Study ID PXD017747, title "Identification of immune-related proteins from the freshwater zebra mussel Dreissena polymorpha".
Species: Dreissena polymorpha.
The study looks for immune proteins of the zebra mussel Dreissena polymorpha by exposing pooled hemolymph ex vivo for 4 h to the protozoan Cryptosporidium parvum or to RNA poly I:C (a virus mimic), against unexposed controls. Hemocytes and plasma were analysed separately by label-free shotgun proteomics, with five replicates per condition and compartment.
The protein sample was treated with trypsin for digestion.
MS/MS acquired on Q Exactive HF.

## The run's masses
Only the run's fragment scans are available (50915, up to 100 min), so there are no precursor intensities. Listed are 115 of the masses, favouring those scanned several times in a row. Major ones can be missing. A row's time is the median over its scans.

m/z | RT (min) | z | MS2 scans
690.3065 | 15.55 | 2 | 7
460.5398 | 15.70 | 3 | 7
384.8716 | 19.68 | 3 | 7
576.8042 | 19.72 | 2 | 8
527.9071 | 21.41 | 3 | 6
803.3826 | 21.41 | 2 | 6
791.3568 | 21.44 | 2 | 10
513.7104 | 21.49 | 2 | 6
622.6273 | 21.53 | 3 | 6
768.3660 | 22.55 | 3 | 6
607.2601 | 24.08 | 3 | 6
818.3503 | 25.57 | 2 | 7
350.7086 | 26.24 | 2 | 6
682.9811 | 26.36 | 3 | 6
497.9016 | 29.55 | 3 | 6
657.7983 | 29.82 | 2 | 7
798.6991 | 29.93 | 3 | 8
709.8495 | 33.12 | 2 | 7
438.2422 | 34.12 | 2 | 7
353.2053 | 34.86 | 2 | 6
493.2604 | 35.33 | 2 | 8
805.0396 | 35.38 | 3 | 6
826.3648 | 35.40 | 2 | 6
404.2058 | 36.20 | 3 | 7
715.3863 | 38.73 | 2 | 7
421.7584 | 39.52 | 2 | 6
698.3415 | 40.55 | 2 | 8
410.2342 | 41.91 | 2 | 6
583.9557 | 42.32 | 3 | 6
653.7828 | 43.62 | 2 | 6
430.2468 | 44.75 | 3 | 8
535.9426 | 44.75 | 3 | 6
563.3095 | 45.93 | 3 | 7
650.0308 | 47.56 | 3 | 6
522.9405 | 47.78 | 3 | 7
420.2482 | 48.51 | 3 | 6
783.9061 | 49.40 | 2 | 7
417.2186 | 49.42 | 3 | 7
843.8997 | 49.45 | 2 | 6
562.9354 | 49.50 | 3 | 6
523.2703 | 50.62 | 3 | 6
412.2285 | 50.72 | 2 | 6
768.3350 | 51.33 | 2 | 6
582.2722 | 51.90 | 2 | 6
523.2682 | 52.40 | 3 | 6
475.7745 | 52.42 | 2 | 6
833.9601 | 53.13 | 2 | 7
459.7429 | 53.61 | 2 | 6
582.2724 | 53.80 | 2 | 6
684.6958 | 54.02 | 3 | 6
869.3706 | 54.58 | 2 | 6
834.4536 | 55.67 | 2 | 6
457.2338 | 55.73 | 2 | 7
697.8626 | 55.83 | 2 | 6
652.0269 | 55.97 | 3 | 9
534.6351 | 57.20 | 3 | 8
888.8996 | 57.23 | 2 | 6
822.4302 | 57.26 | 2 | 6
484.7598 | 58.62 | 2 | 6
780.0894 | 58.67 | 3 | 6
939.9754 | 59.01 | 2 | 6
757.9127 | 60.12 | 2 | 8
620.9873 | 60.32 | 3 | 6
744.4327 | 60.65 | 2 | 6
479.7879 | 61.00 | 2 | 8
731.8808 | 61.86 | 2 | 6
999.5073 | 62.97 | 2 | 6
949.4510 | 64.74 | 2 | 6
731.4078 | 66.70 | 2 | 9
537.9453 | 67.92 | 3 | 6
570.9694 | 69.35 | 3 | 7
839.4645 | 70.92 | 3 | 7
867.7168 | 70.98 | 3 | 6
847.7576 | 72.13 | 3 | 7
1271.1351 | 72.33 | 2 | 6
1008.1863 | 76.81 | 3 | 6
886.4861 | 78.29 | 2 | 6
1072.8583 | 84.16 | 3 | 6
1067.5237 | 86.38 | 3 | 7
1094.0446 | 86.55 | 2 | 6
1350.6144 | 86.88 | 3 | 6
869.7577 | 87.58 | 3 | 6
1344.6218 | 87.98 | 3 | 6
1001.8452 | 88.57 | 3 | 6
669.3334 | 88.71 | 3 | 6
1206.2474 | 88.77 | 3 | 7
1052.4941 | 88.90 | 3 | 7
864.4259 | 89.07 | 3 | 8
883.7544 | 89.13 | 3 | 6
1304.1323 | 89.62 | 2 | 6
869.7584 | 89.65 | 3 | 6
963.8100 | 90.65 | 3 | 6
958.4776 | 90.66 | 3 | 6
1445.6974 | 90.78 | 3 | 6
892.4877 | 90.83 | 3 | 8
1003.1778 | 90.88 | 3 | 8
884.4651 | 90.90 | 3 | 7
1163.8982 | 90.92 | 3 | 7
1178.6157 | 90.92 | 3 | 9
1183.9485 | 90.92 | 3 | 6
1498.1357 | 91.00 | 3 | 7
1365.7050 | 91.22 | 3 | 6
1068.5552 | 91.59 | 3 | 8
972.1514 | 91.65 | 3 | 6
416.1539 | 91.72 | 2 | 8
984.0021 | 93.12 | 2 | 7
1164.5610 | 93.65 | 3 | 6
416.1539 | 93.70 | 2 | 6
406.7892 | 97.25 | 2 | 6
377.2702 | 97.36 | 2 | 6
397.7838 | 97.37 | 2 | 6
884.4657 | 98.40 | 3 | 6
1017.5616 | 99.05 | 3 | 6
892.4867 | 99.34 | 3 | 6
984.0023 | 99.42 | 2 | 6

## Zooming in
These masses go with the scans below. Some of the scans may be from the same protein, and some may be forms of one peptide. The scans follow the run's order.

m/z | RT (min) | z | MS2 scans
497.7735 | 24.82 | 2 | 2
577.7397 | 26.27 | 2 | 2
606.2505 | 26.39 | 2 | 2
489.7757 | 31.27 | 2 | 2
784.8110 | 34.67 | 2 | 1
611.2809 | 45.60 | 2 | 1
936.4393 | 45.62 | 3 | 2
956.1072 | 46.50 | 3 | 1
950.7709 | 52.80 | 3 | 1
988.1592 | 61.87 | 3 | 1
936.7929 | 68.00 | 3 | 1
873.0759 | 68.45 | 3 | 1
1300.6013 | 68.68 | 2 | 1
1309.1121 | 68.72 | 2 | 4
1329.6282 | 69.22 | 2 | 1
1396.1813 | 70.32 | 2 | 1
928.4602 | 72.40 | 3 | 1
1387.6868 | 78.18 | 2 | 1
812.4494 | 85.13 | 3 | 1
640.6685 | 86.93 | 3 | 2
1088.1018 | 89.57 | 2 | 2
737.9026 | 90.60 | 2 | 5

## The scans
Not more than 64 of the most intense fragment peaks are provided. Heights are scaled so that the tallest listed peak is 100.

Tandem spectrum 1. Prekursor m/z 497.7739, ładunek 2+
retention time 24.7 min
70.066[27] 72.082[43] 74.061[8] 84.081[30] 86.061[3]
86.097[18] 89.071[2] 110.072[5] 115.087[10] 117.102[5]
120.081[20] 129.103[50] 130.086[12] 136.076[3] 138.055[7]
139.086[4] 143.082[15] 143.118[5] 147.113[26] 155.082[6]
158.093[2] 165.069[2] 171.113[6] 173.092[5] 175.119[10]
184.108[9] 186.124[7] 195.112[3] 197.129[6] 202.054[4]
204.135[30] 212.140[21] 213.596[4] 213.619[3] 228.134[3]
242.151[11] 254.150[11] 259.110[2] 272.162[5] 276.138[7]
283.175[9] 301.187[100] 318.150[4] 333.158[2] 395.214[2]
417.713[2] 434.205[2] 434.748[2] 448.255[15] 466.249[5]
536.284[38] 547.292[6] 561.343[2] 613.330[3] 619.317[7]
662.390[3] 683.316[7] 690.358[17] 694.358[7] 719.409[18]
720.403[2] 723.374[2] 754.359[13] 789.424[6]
Ion assignments:
mz,ion
70.066,Imm-P
74.061,Imm-T
84.081,Imm-K-NH3
86.097,Imm-L/I
120.081,Imm-F
129.103,y1-H2O
130.086,y1-NH3
147.113,y1
155.082,PG internal
186.124,y2-H2O
204.135,y2
212.140,b2-CH4SO
254.150,GTI-H2O internal
259.110,b2-NH3
272.162,GTI internal
276.138,b2
283.175,y3-H2O
301.187,y3
333.158,b3
434.205,b4
448.255,y4
547.292,b5
561.343,y5
662.390,y6
694.358,b6
719.409,y7
Suggested sequence: M(+15.99)KGTIFPGK, 99%
Source protein: C-type lectin domain-containing protein (DPMN_099169, A0A9D4LF39)

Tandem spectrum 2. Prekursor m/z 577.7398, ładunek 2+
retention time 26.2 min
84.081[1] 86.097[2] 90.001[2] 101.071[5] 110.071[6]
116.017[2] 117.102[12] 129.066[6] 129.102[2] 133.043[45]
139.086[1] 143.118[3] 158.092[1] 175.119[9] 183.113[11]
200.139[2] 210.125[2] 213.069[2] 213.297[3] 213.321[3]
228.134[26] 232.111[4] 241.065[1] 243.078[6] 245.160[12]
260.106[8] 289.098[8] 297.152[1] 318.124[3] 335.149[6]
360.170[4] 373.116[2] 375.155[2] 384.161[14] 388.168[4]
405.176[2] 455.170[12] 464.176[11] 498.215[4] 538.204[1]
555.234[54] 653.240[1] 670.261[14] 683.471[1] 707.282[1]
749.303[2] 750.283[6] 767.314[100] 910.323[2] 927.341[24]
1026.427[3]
Ion assignments:
mz,ion
101.071,a2
129.066,b2
133.043,Imm-C(cam)
158.092,y1-NH3
175.119,y1
200.139,a3
210.125,b3-H2O
228.134,b3
232.111,VC(+57.02)-CO internal
260.106,VC(+57.02) internal
318.124,y2-NH3
335.149,y2
360.170,a4
373.116,C(+57.02)PD internal
375.155,y6-H2O^2+
384.161,y6^2+
388.168,b4
455.170,y7-H2O^2+
464.176,y7^2+
498.215,y3
538.204,y4-NH3
555.234,y4
653.240,y5-NH3
670.261,y5
749.303,y6-H2O
750.283,y6-NH3
767.314,y6
910.323,y7-NH3
927.341,y7
Suggested sequence: GAVC(+57.02)PDGYC(+57.02)R, 99%
Source protein: C-type lectin domain-containing protein (DPMN_099169, A0A9D4LF39)

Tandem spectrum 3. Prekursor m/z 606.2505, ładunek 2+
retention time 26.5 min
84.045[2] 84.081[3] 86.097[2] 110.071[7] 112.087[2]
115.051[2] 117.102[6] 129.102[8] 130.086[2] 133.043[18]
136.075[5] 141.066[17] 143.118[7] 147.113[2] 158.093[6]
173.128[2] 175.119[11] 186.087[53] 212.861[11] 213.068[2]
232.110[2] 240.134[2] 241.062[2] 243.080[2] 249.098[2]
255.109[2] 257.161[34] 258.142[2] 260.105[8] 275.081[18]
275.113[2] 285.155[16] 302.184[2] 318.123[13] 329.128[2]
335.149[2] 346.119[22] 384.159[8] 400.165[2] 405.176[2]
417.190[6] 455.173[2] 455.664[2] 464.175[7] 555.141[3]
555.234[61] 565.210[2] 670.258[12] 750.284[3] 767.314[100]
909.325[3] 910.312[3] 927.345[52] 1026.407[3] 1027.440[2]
Relative to scan 2, this peptide measures about 57.02 Da heavier. Shared peaks include scan 2's y1, y2, y4, y5, y6, y6^2+, y7 and y7^2+. Shifted by that mass: scan 2's b2 to 186.087 (b3 here), b3 to 285.155 (b4 here).
Ion assignments:
mz,ion
112.087,Imm-R-NH3
115.051,b2
133.043,Imm-C(cam)
136.075,Imm-Y
158.093,a3
175.119,y1
186.087,b3
232.110,VC(+57.02)-CO internal
257.161,a4
260.105,VC(+57.02) internal
285.155,b4
318.123,y2-NH3
335.149,y2
384.159,y6^2+
455.173,y7-H2O^2+
455.664,y7-NH3^2+
464.175,y7^2+
555.234,y4
670.258,y5
750.284,y6-NH3
767.314,y6
909.325,y7-H2O
910.312,y7-NH3
927.345,y7
1026.407,y8
Suggested sequence: GGAVC(+57.02)PDGYC(+57.02)R, 99%
Source protein: C-type lectin domain-containing protein (DPMN_099169, A0A9D4LF39)

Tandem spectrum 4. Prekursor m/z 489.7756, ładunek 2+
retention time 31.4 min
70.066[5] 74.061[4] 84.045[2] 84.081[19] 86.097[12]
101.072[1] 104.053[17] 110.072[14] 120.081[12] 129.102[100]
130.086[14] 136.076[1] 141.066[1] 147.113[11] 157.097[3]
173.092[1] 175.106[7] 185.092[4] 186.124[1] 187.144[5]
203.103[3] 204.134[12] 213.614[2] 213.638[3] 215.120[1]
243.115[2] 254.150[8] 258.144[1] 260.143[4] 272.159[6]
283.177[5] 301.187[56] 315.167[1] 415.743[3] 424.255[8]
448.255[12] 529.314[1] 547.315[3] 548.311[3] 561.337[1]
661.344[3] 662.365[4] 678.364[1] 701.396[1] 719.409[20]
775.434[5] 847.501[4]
Against scan 1, this peptide measures about 16.00 Da lighter. Shared peaks include that scan's y1, y2, y3, y4, y5 and y7. Shifted by that mass: scan 1's b2 to 260.143, b6 to 678.364.
Ion assignments:
mz,ion
70.066,Imm-P
74.061,Imm-T
84.081,Imm-K-NH3
86.097,Imm-L/I
104.053,Imm-M
120.081,Imm-F
129.102,y1-H2O
130.086,y1-NH3
147.113,y1
186.124,y2-H2O
204.134,y2
243.115,b2-NH3
254.150,GTI-H2O internal
260.143,b2
272.159,GTI internal
283.177,y3-H2O
301.187,y3
415.743,y8-NH3^2+
424.255,y8^2+
448.255,y4
561.337,y5
661.344,b6-NH3
678.364,b6
701.396,y7-H2O
719.409,y7
847.501,y8
Suggested sequence: MKGTIFPGK, 99%
Source protein: C-type lectin domain-containing protein (DPMN_099169, A0A9D4LF39)

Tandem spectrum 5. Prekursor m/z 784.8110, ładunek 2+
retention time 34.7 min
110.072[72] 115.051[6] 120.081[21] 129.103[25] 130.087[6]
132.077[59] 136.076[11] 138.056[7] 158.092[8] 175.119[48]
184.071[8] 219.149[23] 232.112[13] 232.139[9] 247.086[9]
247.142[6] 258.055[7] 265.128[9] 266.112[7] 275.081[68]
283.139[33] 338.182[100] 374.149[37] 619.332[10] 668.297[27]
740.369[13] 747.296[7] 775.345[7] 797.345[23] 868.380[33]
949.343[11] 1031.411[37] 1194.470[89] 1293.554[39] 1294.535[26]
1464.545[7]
Ion assignments:
mz,ion
136.076,Imm-Y
158.092,y1-NH3
175.119,y1
247.086,a2
258.055,b2-NH3
275.081,b2
338.182,y2
374.149,b3
668.297,y5
797.345,y6
1031.411,y8
1194.470,y9
1293.554,y10
Suggested sequence: NC(+57.02)VYM(+15.99)SESQDYR via the M+1 peak, 99%
Source protein: a variant or close relative of C-type lectin domain-containing protein (DPMN_099169, A0A9D4LF39)

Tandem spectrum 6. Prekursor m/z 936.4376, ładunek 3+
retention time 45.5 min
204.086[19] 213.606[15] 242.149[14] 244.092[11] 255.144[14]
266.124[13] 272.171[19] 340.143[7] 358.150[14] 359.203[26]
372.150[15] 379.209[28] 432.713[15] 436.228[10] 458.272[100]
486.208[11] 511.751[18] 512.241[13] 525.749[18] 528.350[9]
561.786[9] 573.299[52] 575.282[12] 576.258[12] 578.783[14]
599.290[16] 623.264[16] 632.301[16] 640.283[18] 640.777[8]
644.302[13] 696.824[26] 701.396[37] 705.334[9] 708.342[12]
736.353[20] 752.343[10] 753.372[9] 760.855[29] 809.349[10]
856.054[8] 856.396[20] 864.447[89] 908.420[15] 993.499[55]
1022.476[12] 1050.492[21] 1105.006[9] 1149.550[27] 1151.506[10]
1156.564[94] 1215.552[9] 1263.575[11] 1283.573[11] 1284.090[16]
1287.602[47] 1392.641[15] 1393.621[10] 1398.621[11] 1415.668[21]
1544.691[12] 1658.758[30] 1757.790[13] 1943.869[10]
Ion assignments:
mz,ion
242.149,b2
244.092,NE internal
255.144,y2-NH3
266.124,QH internal
272.171,y2
358.150,HGY internal
359.203,y3
372.150,NEQ internal
379.209,b3
432.713,b7^2+
436.228,b4
458.272,y4
486.208,QHGY internal
525.749,b8^2+
573.299,y5
575.282,b9^2+
578.783,y9^2+
599.290,b5
632.301,b10^2+
644.302,y10^2+
696.824,b11^2+
701.396,y6
708.342,y11^2+
736.353,b6
752.343,b12-NH3^2+
760.855,b12^2+
856.054,y20^3+
864.447,y7
993.499,y8
1050.492,b8
1105.006,y17^2+
1149.550,b9
1156.564,y9
1283.573,y20^2+
1287.602,y10
1392.641,b11
1398.621,y11-NH3
1415.668,y11
1544.691,y12
1658.758,y13
1757.790,y14
1943.869,b15
Suggested sequence: IQHGYHQWVNEQMYEYKDVSPR, 99%
Source protein: a variant or close relative of C-type lectin domain-containing protein (DPMN_099169, A0A9D4LF39)

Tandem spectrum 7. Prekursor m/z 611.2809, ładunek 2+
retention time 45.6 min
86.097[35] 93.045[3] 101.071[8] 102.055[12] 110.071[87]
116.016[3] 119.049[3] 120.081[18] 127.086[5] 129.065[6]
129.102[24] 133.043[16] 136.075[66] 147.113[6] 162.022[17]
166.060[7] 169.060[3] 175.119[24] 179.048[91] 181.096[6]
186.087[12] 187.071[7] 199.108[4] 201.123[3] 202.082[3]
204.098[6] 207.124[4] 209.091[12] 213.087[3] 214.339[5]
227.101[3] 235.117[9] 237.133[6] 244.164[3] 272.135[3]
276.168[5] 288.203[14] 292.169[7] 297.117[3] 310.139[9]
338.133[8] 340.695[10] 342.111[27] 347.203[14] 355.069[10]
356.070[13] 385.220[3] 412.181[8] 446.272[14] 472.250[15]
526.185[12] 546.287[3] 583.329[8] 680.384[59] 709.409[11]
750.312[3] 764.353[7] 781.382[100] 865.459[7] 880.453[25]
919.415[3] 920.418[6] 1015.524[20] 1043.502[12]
Ion assignments:
mz,ion
86.097,Imm-L/I
133.043,Imm-C(cam)
136.075,Imm-Y
179.048,y1
201.123,IS internal
213.087,PD internal
272.135,b2
310.139,PPD internal
342.111,y2
385.220,b3
472.250,b4
750.312,y6
764.353,b7-NH3
781.382,b7
880.453,b8
Suggested sequence: RDISPPDVYC(+57.02), 99%
Source protein: a variant or close relative of C-type lectin domain-containing protein (DPMN_099169, A0A9D4LF39)

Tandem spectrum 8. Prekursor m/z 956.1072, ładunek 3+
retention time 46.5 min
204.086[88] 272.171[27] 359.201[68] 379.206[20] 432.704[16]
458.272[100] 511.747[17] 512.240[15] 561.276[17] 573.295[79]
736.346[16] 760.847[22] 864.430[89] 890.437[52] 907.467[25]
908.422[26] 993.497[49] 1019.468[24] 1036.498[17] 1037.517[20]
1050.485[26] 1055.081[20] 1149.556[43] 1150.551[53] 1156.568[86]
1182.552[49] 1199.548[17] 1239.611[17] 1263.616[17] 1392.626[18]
Against scan 6, the neutral mass is about 59.01 Da heavier. Shared peaks include scan 6's b8, b9, b11, b12^2+, y2, y3, y4 and y5.
Ion assignments:
mz,ion
272.171,y2
359.201,y3
379.206,b3
432.704,b7^2+
458.272,y4
573.295,y5
736.346,b6
760.847,b12^2+
890.437,y7-NH3
907.467,y7
1019.468,y8-NH3
1036.498,y8
1050.485,b8
1149.556,b9
1150.551,b9 M+1
1182.552,y9-NH3
1199.548,y9
1263.616,b10
1392.626,b11
Suggested sequence: IQHGYHQWVNEQM(+15.99)YEYK(+43.01)DVSPR, 90%
Source protein: a variant or close relative of C-type lectin domain-containing protein (DPMN_099169, A0A9D4LF39)

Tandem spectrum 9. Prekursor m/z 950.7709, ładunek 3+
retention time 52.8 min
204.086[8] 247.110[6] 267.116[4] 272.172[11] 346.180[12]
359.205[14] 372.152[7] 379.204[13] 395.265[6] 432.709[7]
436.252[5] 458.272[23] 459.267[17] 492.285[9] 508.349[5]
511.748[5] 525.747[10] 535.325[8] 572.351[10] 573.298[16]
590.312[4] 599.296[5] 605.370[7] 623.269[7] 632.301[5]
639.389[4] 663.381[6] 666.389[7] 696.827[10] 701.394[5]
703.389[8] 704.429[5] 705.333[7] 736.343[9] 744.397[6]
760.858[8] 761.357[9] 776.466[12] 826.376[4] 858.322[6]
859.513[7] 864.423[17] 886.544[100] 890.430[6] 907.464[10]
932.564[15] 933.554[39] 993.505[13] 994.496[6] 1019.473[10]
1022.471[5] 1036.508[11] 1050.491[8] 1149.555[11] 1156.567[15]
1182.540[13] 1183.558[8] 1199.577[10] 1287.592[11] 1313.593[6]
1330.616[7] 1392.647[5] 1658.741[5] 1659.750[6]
Relative to scan 8, this peptide measures about 16.01 Da lighter. The peaks in common include scan 8's b11, b12^2+, y2, y3, y4, y5, y7 and y8.
Ion assignments:
mz,ion
272.172,y2
359.205,y3
372.152,NEQ internal
379.204,b3
432.709,b7^2+
458.272,y4
525.747,b8^2+
573.298,y5
599.296,b5
632.301,b10^2+
696.827,b11^2+
736.343,b6
744.397,y6
760.858,b12^2+
761.357,b12^2+ M+1
826.376,b13^2+
864.423,b7
890.430,y7-NH3
907.464,y7
1019.473,y8-NH3
1036.508,y8
1050.491,b8
1149.555,b9
1182.540,y9-NH3
1199.577,y9
1313.593,y10-NH3
1330.616,y10
1392.647,b11
Suggested sequence: IQHGYHQWVNEQMYEYK(+43.01)DVSPR, 90%
Source protein: a variant or close relative of C-type lectin domain-containing protein (DPMN_099169, A0A9D4LF39)

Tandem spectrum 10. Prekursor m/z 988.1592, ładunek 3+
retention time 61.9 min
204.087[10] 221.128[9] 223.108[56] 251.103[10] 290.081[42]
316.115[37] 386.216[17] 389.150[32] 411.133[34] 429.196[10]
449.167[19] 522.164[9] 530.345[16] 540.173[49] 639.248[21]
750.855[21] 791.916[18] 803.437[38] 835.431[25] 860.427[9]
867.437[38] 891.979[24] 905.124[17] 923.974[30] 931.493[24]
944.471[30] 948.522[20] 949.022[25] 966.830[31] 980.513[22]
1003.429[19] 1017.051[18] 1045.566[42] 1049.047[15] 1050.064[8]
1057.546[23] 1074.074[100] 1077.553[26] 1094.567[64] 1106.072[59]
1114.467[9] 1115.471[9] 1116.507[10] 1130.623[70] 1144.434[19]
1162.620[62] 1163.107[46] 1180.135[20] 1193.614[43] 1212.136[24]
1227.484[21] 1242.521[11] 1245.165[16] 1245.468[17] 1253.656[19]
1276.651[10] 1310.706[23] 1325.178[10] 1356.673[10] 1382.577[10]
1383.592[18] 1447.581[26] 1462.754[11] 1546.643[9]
Ion assignments:
mz,ion
223.108,a2
251.103,b2
389.150,C(+57.02)EV internal
411.133,b3
522.164,b4-H2O
540.173,b4
639.248,b5
835.431,y17-CH4SO^2+
867.437,y17^2+
891.979,y18-CH4SO^2+
923.974,y18^2+
948.522,y19-CH4SO^2+
949.022,y19-CH4SO^2+ M+1
980.513,y19^2+
1003.429,b9
1017.051,y20-CH4SO^2+
1049.047,y20^2+
1074.074,y22-CH4SO^2+
1077.553,y21^2+
1106.072,y22^2+
1116.507,b10
1162.620,y23^2+
1212.136,y24^2+
1276.651,y25^2+
1356.673,y26^2+
Suggested sequence: SYC(+57.02)EVLGGHLLSP(+15.99)VSQSM(+15.99)AAAAEGALRR, 30%
Source protein: a variant or close relative of C-type lectin domain-containing protein (DPMN_099169, A0A9D4LF39), if the peptide is right

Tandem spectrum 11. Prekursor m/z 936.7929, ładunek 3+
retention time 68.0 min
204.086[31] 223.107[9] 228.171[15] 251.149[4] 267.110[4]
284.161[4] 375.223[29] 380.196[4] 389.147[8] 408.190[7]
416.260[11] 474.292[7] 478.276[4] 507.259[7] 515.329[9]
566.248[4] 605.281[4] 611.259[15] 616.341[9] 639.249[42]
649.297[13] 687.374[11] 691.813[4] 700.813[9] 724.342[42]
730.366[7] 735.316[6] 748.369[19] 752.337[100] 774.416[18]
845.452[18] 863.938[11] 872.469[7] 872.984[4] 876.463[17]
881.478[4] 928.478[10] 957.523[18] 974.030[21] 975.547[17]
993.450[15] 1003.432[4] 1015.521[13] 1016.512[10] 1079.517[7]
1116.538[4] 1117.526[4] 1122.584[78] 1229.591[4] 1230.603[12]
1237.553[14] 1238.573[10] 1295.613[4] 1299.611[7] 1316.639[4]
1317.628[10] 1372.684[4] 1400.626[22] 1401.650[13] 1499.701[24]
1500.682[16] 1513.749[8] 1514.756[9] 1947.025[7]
Ion assignments: no ion series assigned
Suggested sequence: unassigned

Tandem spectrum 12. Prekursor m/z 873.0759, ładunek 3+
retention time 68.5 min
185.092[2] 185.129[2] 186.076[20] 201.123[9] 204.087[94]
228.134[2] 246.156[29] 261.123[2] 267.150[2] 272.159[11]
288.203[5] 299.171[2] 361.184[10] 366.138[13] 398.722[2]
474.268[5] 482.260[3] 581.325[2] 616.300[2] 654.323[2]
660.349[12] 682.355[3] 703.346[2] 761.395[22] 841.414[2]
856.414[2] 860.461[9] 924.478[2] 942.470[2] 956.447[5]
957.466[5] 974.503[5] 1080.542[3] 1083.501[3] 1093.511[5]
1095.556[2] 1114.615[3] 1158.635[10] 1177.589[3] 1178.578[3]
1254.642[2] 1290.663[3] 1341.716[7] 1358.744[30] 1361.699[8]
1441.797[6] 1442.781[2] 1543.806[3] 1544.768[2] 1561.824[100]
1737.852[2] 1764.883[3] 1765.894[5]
Ion assignments:
mz,ion
185.129,AL internal
186.076,oxonium HexNAc-H2O
201.123,b2
204.087,oxonium HexNAc
228.134,LN internal
246.156,y2
272.159,b3
299.171,ALN internal
361.184,y3
366.138,oxonium HexHexNAc
474.268,y4
482.260,b5-NH3
581.325,b6-NH3
660.349,y5
761.395,y6
860.461,y7
974.503,y8
1158.635,y10
1358.744,Y0
1561.824,Y1
1764.883,Y2
1765.894,Y2 M+1
Suggested sequence: TVALN(+1257.45)VTWIDAR via the M+1 peak, 90%
Source protein: C-type lectin domain-containing protein (DPMN_099169, A0A9D4LF39)

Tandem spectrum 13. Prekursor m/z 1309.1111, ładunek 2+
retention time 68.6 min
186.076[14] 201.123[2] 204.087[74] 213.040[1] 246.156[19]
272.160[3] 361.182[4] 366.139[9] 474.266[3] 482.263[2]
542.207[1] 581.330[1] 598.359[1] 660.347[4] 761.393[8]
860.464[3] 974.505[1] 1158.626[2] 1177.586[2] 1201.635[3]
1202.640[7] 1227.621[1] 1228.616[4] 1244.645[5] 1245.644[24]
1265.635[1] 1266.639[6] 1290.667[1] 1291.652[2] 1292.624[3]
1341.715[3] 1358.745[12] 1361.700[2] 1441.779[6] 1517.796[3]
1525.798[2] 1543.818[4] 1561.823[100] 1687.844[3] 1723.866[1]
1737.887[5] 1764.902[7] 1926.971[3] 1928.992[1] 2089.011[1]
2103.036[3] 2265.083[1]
Ion assignments:
mz,ion
186.076,oxonium HexNAc-H2O
201.123,b2
204.087,oxonium HexNAc
246.156,y2
272.160,b3
361.182,y3
366.139,oxonium HexHexNAc
474.266,y4
482.263,b5-NH3
581.330,b6-NH3
598.359,b6
660.347,y5
761.393,y6
860.464,y7
974.505,y8
1158.626,y10
1358.745,Y0
1561.823,Y1
1764.902,Y2
2089.011,Y4
Suggested sequence: TVALNVTWIDAR with an N-glycan of about 1257 Da, composition not settled, taking the precursor as the M+1 isotope peak, 90%
Source protein: C-type lectin domain-containing protein (DPMN_099169, A0A9D4LF39)

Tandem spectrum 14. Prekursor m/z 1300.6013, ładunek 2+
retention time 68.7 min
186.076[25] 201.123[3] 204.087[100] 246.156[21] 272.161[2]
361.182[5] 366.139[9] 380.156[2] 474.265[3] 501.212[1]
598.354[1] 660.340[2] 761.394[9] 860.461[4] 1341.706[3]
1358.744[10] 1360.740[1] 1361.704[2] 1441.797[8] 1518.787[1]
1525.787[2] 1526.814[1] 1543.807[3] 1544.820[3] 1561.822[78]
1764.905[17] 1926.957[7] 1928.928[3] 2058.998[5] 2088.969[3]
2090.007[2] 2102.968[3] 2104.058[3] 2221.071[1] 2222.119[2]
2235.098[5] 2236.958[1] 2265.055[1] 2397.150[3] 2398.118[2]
Ion assignments:
mz,ion
186.076,oxonium HexNAc-H2O
201.123,b2
204.087,oxonium HexNAc
246.156,y2
272.161,b3
361.182,y3
366.139,oxonium HexHexNAc
474.265,y4
598.354,b6
660.340,y5
761.394,y6
860.461,y7
1358.744,Y0
1561.822,Y1
1764.905,Y2
1926.957,Y3
Suggested sequence: TVALNVTWIDAR, glycosylated (about 1241 Da of glycan, composition uncertain), 90%
Source protein: C-type lectin domain-containing protein (DPMN_099169, A0A9D4LF39)

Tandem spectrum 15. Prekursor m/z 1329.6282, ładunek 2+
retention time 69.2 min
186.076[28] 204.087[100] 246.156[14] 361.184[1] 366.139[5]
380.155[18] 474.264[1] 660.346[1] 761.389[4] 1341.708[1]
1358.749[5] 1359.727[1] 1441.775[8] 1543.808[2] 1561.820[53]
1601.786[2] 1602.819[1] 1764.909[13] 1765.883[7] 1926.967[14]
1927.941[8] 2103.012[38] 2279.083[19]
Ion assignments:
mz,ion
186.076,oxonium HexNAc-H2O
204.087,oxonium HexNAc
246.156,y2
361.184,y3
366.139,oxonium HexHexNAc
474.264,y4
660.346,y5
761.389,y6
1358.749,Y0
1561.820,Y1
1764.909,Y2
1926.967,Y3
Suggested sequence: TVALNVTWIDAR plus an N-glycan near 1299 Da; its composition is open, taking the precursor as the M+1 isotope peak, 90%
Source protein: C-type lectin domain-containing protein (DPMN_099169, A0A9D4LF39)

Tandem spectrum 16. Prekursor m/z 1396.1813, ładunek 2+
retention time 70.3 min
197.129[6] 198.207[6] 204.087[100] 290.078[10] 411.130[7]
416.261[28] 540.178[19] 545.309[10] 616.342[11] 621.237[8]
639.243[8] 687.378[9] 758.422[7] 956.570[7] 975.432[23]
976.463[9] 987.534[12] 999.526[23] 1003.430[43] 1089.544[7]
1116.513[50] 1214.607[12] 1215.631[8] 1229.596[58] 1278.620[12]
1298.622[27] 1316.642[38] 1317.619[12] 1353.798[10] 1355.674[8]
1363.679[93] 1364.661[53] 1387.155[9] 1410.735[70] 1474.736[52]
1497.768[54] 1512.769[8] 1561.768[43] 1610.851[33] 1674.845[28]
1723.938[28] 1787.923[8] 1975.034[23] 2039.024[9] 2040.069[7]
Ion assignments:
mz,ion
197.129,PV internal
290.078,C(+57.02)E internal
411.130,b3
416.261,y4
540.178,b4
545.309,y5
616.342,y6
621.237,b5-H2O
639.243,b5
687.378,y7
758.422,y8
975.432,a9
999.526,y11-CH4SO
1003.430,b9
1116.513,b10
1214.607,y13-CH4SO
1229.596,b11
1278.620,y13
1298.622,b12-H2O
1316.642,b12
1363.679,precursor-CH4SO^2+
1387.155,precursor-NH3^2+
1410.735,y15-CH4SO
1474.736,y15
1497.768,y16-CH4SO
1512.769,b14
1561.768,y16
1610.851,y17-CH4SO
1674.845,y17
1723.938,y18-CH4SO
1787.923,y18
1975.034,y21-CH4SO
2039.024,y21
Suggested sequence: SYC(+57.02)EVLGGHLLSPVSQSM(+15.99)AAAAEGALR via the M+1 peak, 99%
Source protein: a variant or close relative of C-type lectin domain-containing protein (DPMN_099169, A0A9D4LF39)

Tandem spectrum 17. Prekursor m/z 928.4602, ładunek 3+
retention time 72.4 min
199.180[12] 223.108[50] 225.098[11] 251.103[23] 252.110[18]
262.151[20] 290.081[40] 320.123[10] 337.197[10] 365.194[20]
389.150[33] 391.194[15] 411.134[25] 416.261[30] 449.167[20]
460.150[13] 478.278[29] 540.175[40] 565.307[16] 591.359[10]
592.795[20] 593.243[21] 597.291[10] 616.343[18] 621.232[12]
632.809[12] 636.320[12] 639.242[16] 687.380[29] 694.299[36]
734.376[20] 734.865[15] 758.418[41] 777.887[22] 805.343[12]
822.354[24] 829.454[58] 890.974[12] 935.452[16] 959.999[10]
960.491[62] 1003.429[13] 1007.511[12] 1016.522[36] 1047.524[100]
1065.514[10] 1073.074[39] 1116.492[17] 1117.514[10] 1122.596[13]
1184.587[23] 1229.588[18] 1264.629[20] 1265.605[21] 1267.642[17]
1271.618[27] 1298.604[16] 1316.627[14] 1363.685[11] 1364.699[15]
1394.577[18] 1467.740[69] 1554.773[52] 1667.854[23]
Ion assignments: no ion series assigned
Suggested sequence: no peptide assigned

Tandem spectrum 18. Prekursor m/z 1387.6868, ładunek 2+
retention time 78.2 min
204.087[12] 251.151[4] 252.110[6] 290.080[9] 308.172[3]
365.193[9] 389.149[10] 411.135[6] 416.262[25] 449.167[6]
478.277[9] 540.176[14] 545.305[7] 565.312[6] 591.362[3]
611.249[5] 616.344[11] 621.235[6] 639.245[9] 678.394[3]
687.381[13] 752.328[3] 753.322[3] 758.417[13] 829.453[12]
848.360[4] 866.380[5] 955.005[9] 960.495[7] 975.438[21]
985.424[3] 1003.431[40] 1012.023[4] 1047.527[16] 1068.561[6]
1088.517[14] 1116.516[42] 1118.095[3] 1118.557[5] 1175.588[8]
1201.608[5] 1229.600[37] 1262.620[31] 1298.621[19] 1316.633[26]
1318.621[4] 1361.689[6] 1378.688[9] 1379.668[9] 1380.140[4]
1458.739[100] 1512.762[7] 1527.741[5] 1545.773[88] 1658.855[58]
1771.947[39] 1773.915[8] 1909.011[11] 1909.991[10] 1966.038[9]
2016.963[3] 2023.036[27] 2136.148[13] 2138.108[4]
Ion assignments:
mz,ion
251.151,HL internal
252.110,GGH internal
290.080,C(+57.02)E internal
308.172,GHL internal
365.193,LGGH internal
389.149,C(+57.02)EV internal
411.135,b3
416.262,y4
540.176,b4
545.305,y5
611.249,a5
616.344,y6
621.235,b5-H2O
639.245,b5
687.381,y7
752.328,b6
758.417,y8
829.453,y9
848.360,b8-H2O
866.380,b8
955.005,y19^2+
960.495,y10
975.438,a9
985.424,b9-H2O
1003.431,b9
1012.023,y21^2+
1047.527,y11
1068.561,y22^2+
1088.517,a10
1116.516,b10
1118.095,y23^2+
1175.588,y12
1201.608,a11
1229.600,b11
1262.620,y13
1298.621,b12-H2O
1316.633,b12
1361.689,y14
1378.688,precursor-H2O^2+
1458.739,y15
1512.762,b14
1545.773,y16
1658.855,y17
1771.947,y18
1909.011,y19
1966.038,y20
2016.963,b19
2023.036,y21
2136.148,y22
Suggested sequence: SYC(+57.02)EVLGGHLLSPVSQSMAAAAEGALR, 99%
Source protein: a variant or close relative of C-type lectin domain-containing protein (DPMN_099169, A0A9D4LF39)

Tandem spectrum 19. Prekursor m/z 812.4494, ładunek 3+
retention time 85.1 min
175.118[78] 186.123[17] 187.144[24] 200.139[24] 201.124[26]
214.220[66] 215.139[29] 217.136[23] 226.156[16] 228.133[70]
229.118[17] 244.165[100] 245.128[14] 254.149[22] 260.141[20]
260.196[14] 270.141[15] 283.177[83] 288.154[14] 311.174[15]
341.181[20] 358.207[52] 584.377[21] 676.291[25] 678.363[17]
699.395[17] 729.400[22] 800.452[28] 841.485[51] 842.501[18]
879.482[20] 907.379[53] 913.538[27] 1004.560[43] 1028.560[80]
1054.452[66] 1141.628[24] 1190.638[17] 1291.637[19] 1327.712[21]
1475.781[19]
Ion assignments:
mz,ion
226.156,y2-H2O
244.165,y2
260.141,b2
283.177,PGK internal
341.181,y3-NH3
358.207,y3
584.377,y5
678.363,b6
699.395,y6
729.400,y12-NH3^2+
800.452,y7
913.538,y8
1028.560,y9
1141.628,y10
1327.712,y11
Suggested sequence: MKGTIFPGKFWLDITDLLNPK via the M+1 peak, 75% / MKGTIFPGKFWIDITDLLNPK via the M+1 peak, 25%
Source protein: C-type lectin domain-containing protein (DPMN_099169, A0A9D4LF39)

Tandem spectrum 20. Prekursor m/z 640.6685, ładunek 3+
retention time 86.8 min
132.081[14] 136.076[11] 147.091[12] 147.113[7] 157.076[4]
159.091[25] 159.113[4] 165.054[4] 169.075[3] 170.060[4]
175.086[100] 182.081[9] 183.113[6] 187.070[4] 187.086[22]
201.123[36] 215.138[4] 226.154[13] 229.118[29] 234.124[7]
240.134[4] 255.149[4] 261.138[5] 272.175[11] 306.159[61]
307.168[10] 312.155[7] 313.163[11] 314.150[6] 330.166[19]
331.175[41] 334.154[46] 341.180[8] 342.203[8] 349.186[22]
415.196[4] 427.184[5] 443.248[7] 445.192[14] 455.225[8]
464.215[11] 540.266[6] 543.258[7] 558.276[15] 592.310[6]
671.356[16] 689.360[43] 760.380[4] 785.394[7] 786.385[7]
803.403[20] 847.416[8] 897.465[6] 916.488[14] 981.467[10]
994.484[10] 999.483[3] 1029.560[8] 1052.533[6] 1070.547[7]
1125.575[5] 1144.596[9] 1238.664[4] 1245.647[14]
Ion assignments:
mz,ion
147.113,y1
159.091,Imm-W
306.159,a2
312.155,DIT-H2O internal
330.166,DIT internal
331.175,y2-H2O
334.154,b2
341.180,PKD internal
342.203,LDI internal
349.186,y2
415.196,WLD internal
443.248,LDIT internal
445.192,DITD internal
455.225,NPKD internal
464.215,y3
543.258,PKDW(+15.99) internal
592.310,y4
671.356,y5-H2O
689.360,y5
785.394,y6-H2O
786.385,y6-NH3
803.403,y6
916.488,y7
1029.560,y8
1144.596,y9
1245.647,y10
Suggested sequence: FWLDITDLLNPKDW(+15.99)K, 70% / FWIDITDLLNPKDW(+15.99)K, 20%
Source protein: C-type lectin domain-containing protein (DPMN_099169, A0A9D4LF39)

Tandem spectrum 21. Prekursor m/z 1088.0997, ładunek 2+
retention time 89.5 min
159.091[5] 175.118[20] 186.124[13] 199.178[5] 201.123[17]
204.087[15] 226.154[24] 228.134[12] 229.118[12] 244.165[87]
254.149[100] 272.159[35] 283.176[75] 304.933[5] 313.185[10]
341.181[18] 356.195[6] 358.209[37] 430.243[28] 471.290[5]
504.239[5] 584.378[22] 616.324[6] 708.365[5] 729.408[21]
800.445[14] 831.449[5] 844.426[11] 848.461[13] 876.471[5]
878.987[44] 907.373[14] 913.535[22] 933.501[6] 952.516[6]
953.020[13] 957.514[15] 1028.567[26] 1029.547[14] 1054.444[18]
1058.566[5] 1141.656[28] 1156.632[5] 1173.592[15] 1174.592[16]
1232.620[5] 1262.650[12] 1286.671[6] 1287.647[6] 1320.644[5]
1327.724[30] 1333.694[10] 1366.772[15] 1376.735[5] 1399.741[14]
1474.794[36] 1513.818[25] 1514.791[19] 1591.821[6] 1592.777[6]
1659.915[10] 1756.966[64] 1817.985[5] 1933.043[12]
Ion assignments:
mz,ion
159.091,Imm-W
186.124,GK internal
201.123,LD-CO internal
226.154,y2-H2O
228.134,LN internal
229.118,LD internal
244.165,y2
254.149,b3-H2O
272.159,b3
283.176,PGK internal
341.181,y3-NH3
358.209,y3
430.243,FPGK internal
471.290,y4
584.378,y5
616.324,PGKFW internal
729.408,PGKFWL internal
800.445,y7
831.449,b8-NH3
844.426,b15-NH3^2+
848.461,b8
878.987,y15^2+
913.535,y8
952.516,y16^2+
953.020,y16^2+ M+1
957.514,b17-H2O^2+
1028.567,y9
1141.656,y10
1262.650,b11
1327.724,y11
1474.794,y12
1591.821,b14
1659.915,y14
1756.966,y15
1817.985,b16
Suggested sequence: GTIFPGKFWLDITDLLNPK, 50% / GTIFPGKFWIDITDLLNPK, 50%
Source protein: C-type lectin domain-containing protein (DPMN_099169, A0A9D4LF39)

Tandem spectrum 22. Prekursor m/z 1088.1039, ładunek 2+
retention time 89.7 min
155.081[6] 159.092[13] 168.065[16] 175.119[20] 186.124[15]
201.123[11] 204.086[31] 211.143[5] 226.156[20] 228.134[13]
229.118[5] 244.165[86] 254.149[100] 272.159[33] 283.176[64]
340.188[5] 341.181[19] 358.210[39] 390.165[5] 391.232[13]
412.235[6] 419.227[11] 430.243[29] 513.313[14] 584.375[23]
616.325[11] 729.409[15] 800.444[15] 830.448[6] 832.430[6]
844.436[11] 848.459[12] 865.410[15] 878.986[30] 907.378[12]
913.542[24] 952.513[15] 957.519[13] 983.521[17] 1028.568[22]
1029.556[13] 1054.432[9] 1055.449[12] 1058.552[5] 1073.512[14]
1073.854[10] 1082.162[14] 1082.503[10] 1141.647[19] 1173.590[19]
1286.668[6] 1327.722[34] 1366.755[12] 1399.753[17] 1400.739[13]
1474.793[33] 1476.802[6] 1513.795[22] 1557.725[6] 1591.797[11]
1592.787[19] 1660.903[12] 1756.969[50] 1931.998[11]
Ion assignments:
mz,ion
155.081,PG internal
159.092,Imm-W
186.124,GK internal
201.123,LD-CO internal
226.156,y2-H2O
228.134,LN internal
229.118,LD internal
244.165,y2
254.149,b3-H2O
272.159,b3
283.176,PGK internal
341.181,y3-NH3
358.210,y3
391.232,a4
419.227,b4
430.243,FPGK internal
584.375,y5
616.325,PGKFW internal
729.409,PGKFWL internal
800.444,y7
830.448,y14^2+
844.436,b15-NH3^2+
848.459,b8
878.986,y15^2+
913.542,y8
952.513,y16^2+
957.519,b17-H2O^2+
1028.568,y9
1141.647,y10
1327.722,y11
1474.793,y12
1476.802,b13
1591.797,b14
1592.787,b14 M+1
1756.969,y15
1931.998,b17
Suggested sequence: GTIFPGKFWLDITDLLNPK, 45% / GTIFPGKFWIDITDLLNPK, 45%
Source protein: C-type lectin domain-containing protein (DPMN_099169, A0A9D4LF39)

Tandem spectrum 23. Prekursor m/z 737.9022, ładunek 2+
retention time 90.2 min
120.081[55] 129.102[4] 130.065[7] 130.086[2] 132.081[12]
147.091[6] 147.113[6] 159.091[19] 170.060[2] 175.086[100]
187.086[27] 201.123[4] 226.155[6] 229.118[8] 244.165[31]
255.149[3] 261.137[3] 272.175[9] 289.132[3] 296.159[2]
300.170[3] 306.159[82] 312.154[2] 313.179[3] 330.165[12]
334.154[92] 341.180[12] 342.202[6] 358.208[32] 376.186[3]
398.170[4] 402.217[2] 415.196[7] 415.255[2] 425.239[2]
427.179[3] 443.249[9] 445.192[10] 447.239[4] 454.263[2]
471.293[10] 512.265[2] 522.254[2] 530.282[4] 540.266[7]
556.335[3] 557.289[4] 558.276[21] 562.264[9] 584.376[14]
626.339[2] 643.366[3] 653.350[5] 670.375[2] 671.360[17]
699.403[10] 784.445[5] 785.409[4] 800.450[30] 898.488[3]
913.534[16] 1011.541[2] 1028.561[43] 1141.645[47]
Ion assignments:
mz,ion
120.081,Imm-F
129.102,y1-H2O
130.086,y1-NH3
147.113,y1
159.091,Imm-W
201.123,LD-CO internal
226.155,y2-H2O
229.118,LD internal
244.165,y2
272.175,WL-CO internal
300.170,WL internal
306.159,a2
312.154,DIT-H2O internal
330.165,DIT internal
334.154,b2
341.180,y3-NH3
342.202,LDI internal
358.208,y3
415.196,WLD internal
443.249,LDIT internal
445.192,DITD internal
447.239,b3
454.263,y4-NH3
471.293,y4
562.264,b4
584.376,y5
699.403,y6
800.450,y7
913.534,y8
1011.541,y9-NH3
1028.561,y9
1141.645,y10
Suggested sequence: FWLDITDLLNPK, 50% / FWIDITDLLNPK, 50%
Source protein: C-type lectin domain-containing protein (DPMN_099169, A0A9D4LF39)

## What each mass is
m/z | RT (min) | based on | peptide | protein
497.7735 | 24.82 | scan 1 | M(+15.99)KGTIFPGK | C-type lectin domain-containing protein (A0A9D4LF39)
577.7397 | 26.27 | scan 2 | GAVC(+57.02)PDGYC(+57.02)R | C-type lectin domain-containing protein (A0A9D4LF39)
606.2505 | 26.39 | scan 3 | GGAVC(+57.02)PDGYC(+57.02)R | C-type lectin domain-containing protein (A0A9D4LF39)
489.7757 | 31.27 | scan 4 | MKGTIFPGK | C-type lectin domain-containing protein (A0A9D4LF39)
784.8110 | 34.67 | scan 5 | NC(+57.02)VYM(+15.99)SESQDYR via the M+1 peak | a variant or close relative of C-type lectin domain-containing protein (A0A9D4LF39)
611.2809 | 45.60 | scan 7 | RDISPPDVYC(+57.02) | a variant or close relative of C-type lectin domain-containing protein (A0A9D4LF39)
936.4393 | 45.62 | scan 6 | IQHGYHQWVNEQMYEYKDVSPR | a variant or close relative of C-type lectin domain-containing protein (A0A9D4LF39)
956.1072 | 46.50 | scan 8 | IQHGYHQWVNEQM(+15.99)YEYK(+43.01)DVSPR | a variant or close relative of C-type lectin domain-containing protein (A0A9D4LF39)
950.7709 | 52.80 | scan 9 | IQHGYHQWVNEQMYEYK(+43.01)DVSPR | a variant or close relative of C-type lectin domain-containing protein (A0A9D4LF39)
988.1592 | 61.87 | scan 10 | SYC(+57.02)EVLGGHLLSP(+15.99)VSQSM(+15.99)AAAAEGALRR (only a guess) | a variant or close relative of C-type lectin domain-containing protein (A0A9D4LF39), if the peptide is right
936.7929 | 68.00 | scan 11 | unassigned | -
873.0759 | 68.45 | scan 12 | TVALN(+1257.45)VTWIDAR via the M+1 peak | C-type lectin domain-containing protein (A0A9D4LF39)
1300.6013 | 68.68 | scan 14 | TVALNVTWIDAR plus an N-glycan near 1241 Da; its composition is open | C-type lectin domain-containing protein (A0A9D4LF39)
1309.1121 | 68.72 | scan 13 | TVALNVTWIDAR with an N-glycan of about 1257 Da, composition not settled, taking the precursor as the M+1 isotope peak | C-type lectin domain-containing protein (A0A9D4LF39)
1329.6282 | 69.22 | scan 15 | TVALNVTWIDAR plus an N-glycan near 1299 Da; its composition is open, taking the precursor as the M+1 isotope peak | C-type lectin domain-containing protein (A0A9D4LF39)
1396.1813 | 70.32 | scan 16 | SYC(+57.02)EVLGGHLLSPVSQSM(+15.99)AAAAEGALR via the M+1 peak | a variant or close relative of C-type lectin domain-containing protein (A0A9D4LF39)
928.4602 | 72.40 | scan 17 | unassigned | -
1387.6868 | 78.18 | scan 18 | SYC(+57.02)EVLGGHLLSPVSQSMAAAAEGALR | a variant or close relative of C-type lectin domain-containing protein (A0A9D4LF39)
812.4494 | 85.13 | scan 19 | MKGTIFPGKFWLDITDLLNPK via the M+1 peak (I or L uncertain) | C-type lectin domain-containing protein (A0A9D4LF39)
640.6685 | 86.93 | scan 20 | FWLDITDLLNPKDW(+15.99)K (I or L uncertain) | C-type lectin domain-containing protein (A0A9D4LF39)
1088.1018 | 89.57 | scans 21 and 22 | GTIFPGKFWLDITDLLNPK (I or L uncertain) | C-type lectin domain-containing protein (A0A9D4LF39)
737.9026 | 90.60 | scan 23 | FWLDITDLLNPK (I or L uncertain) | C-type lectin domain-containing protein (A0A9D4LF39)

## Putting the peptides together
- Scans 1, 2, 3, 4, 5, 6, 7, 8, 9, 12, 13, 14, 15, 16, 18, 19, 20, 21, 22 and 23: 12 peptides of C-type lectin domain-containing protein (DPMN_099169, A0A9D4LF39) or of its close relatives. Scan 10 may belong here too.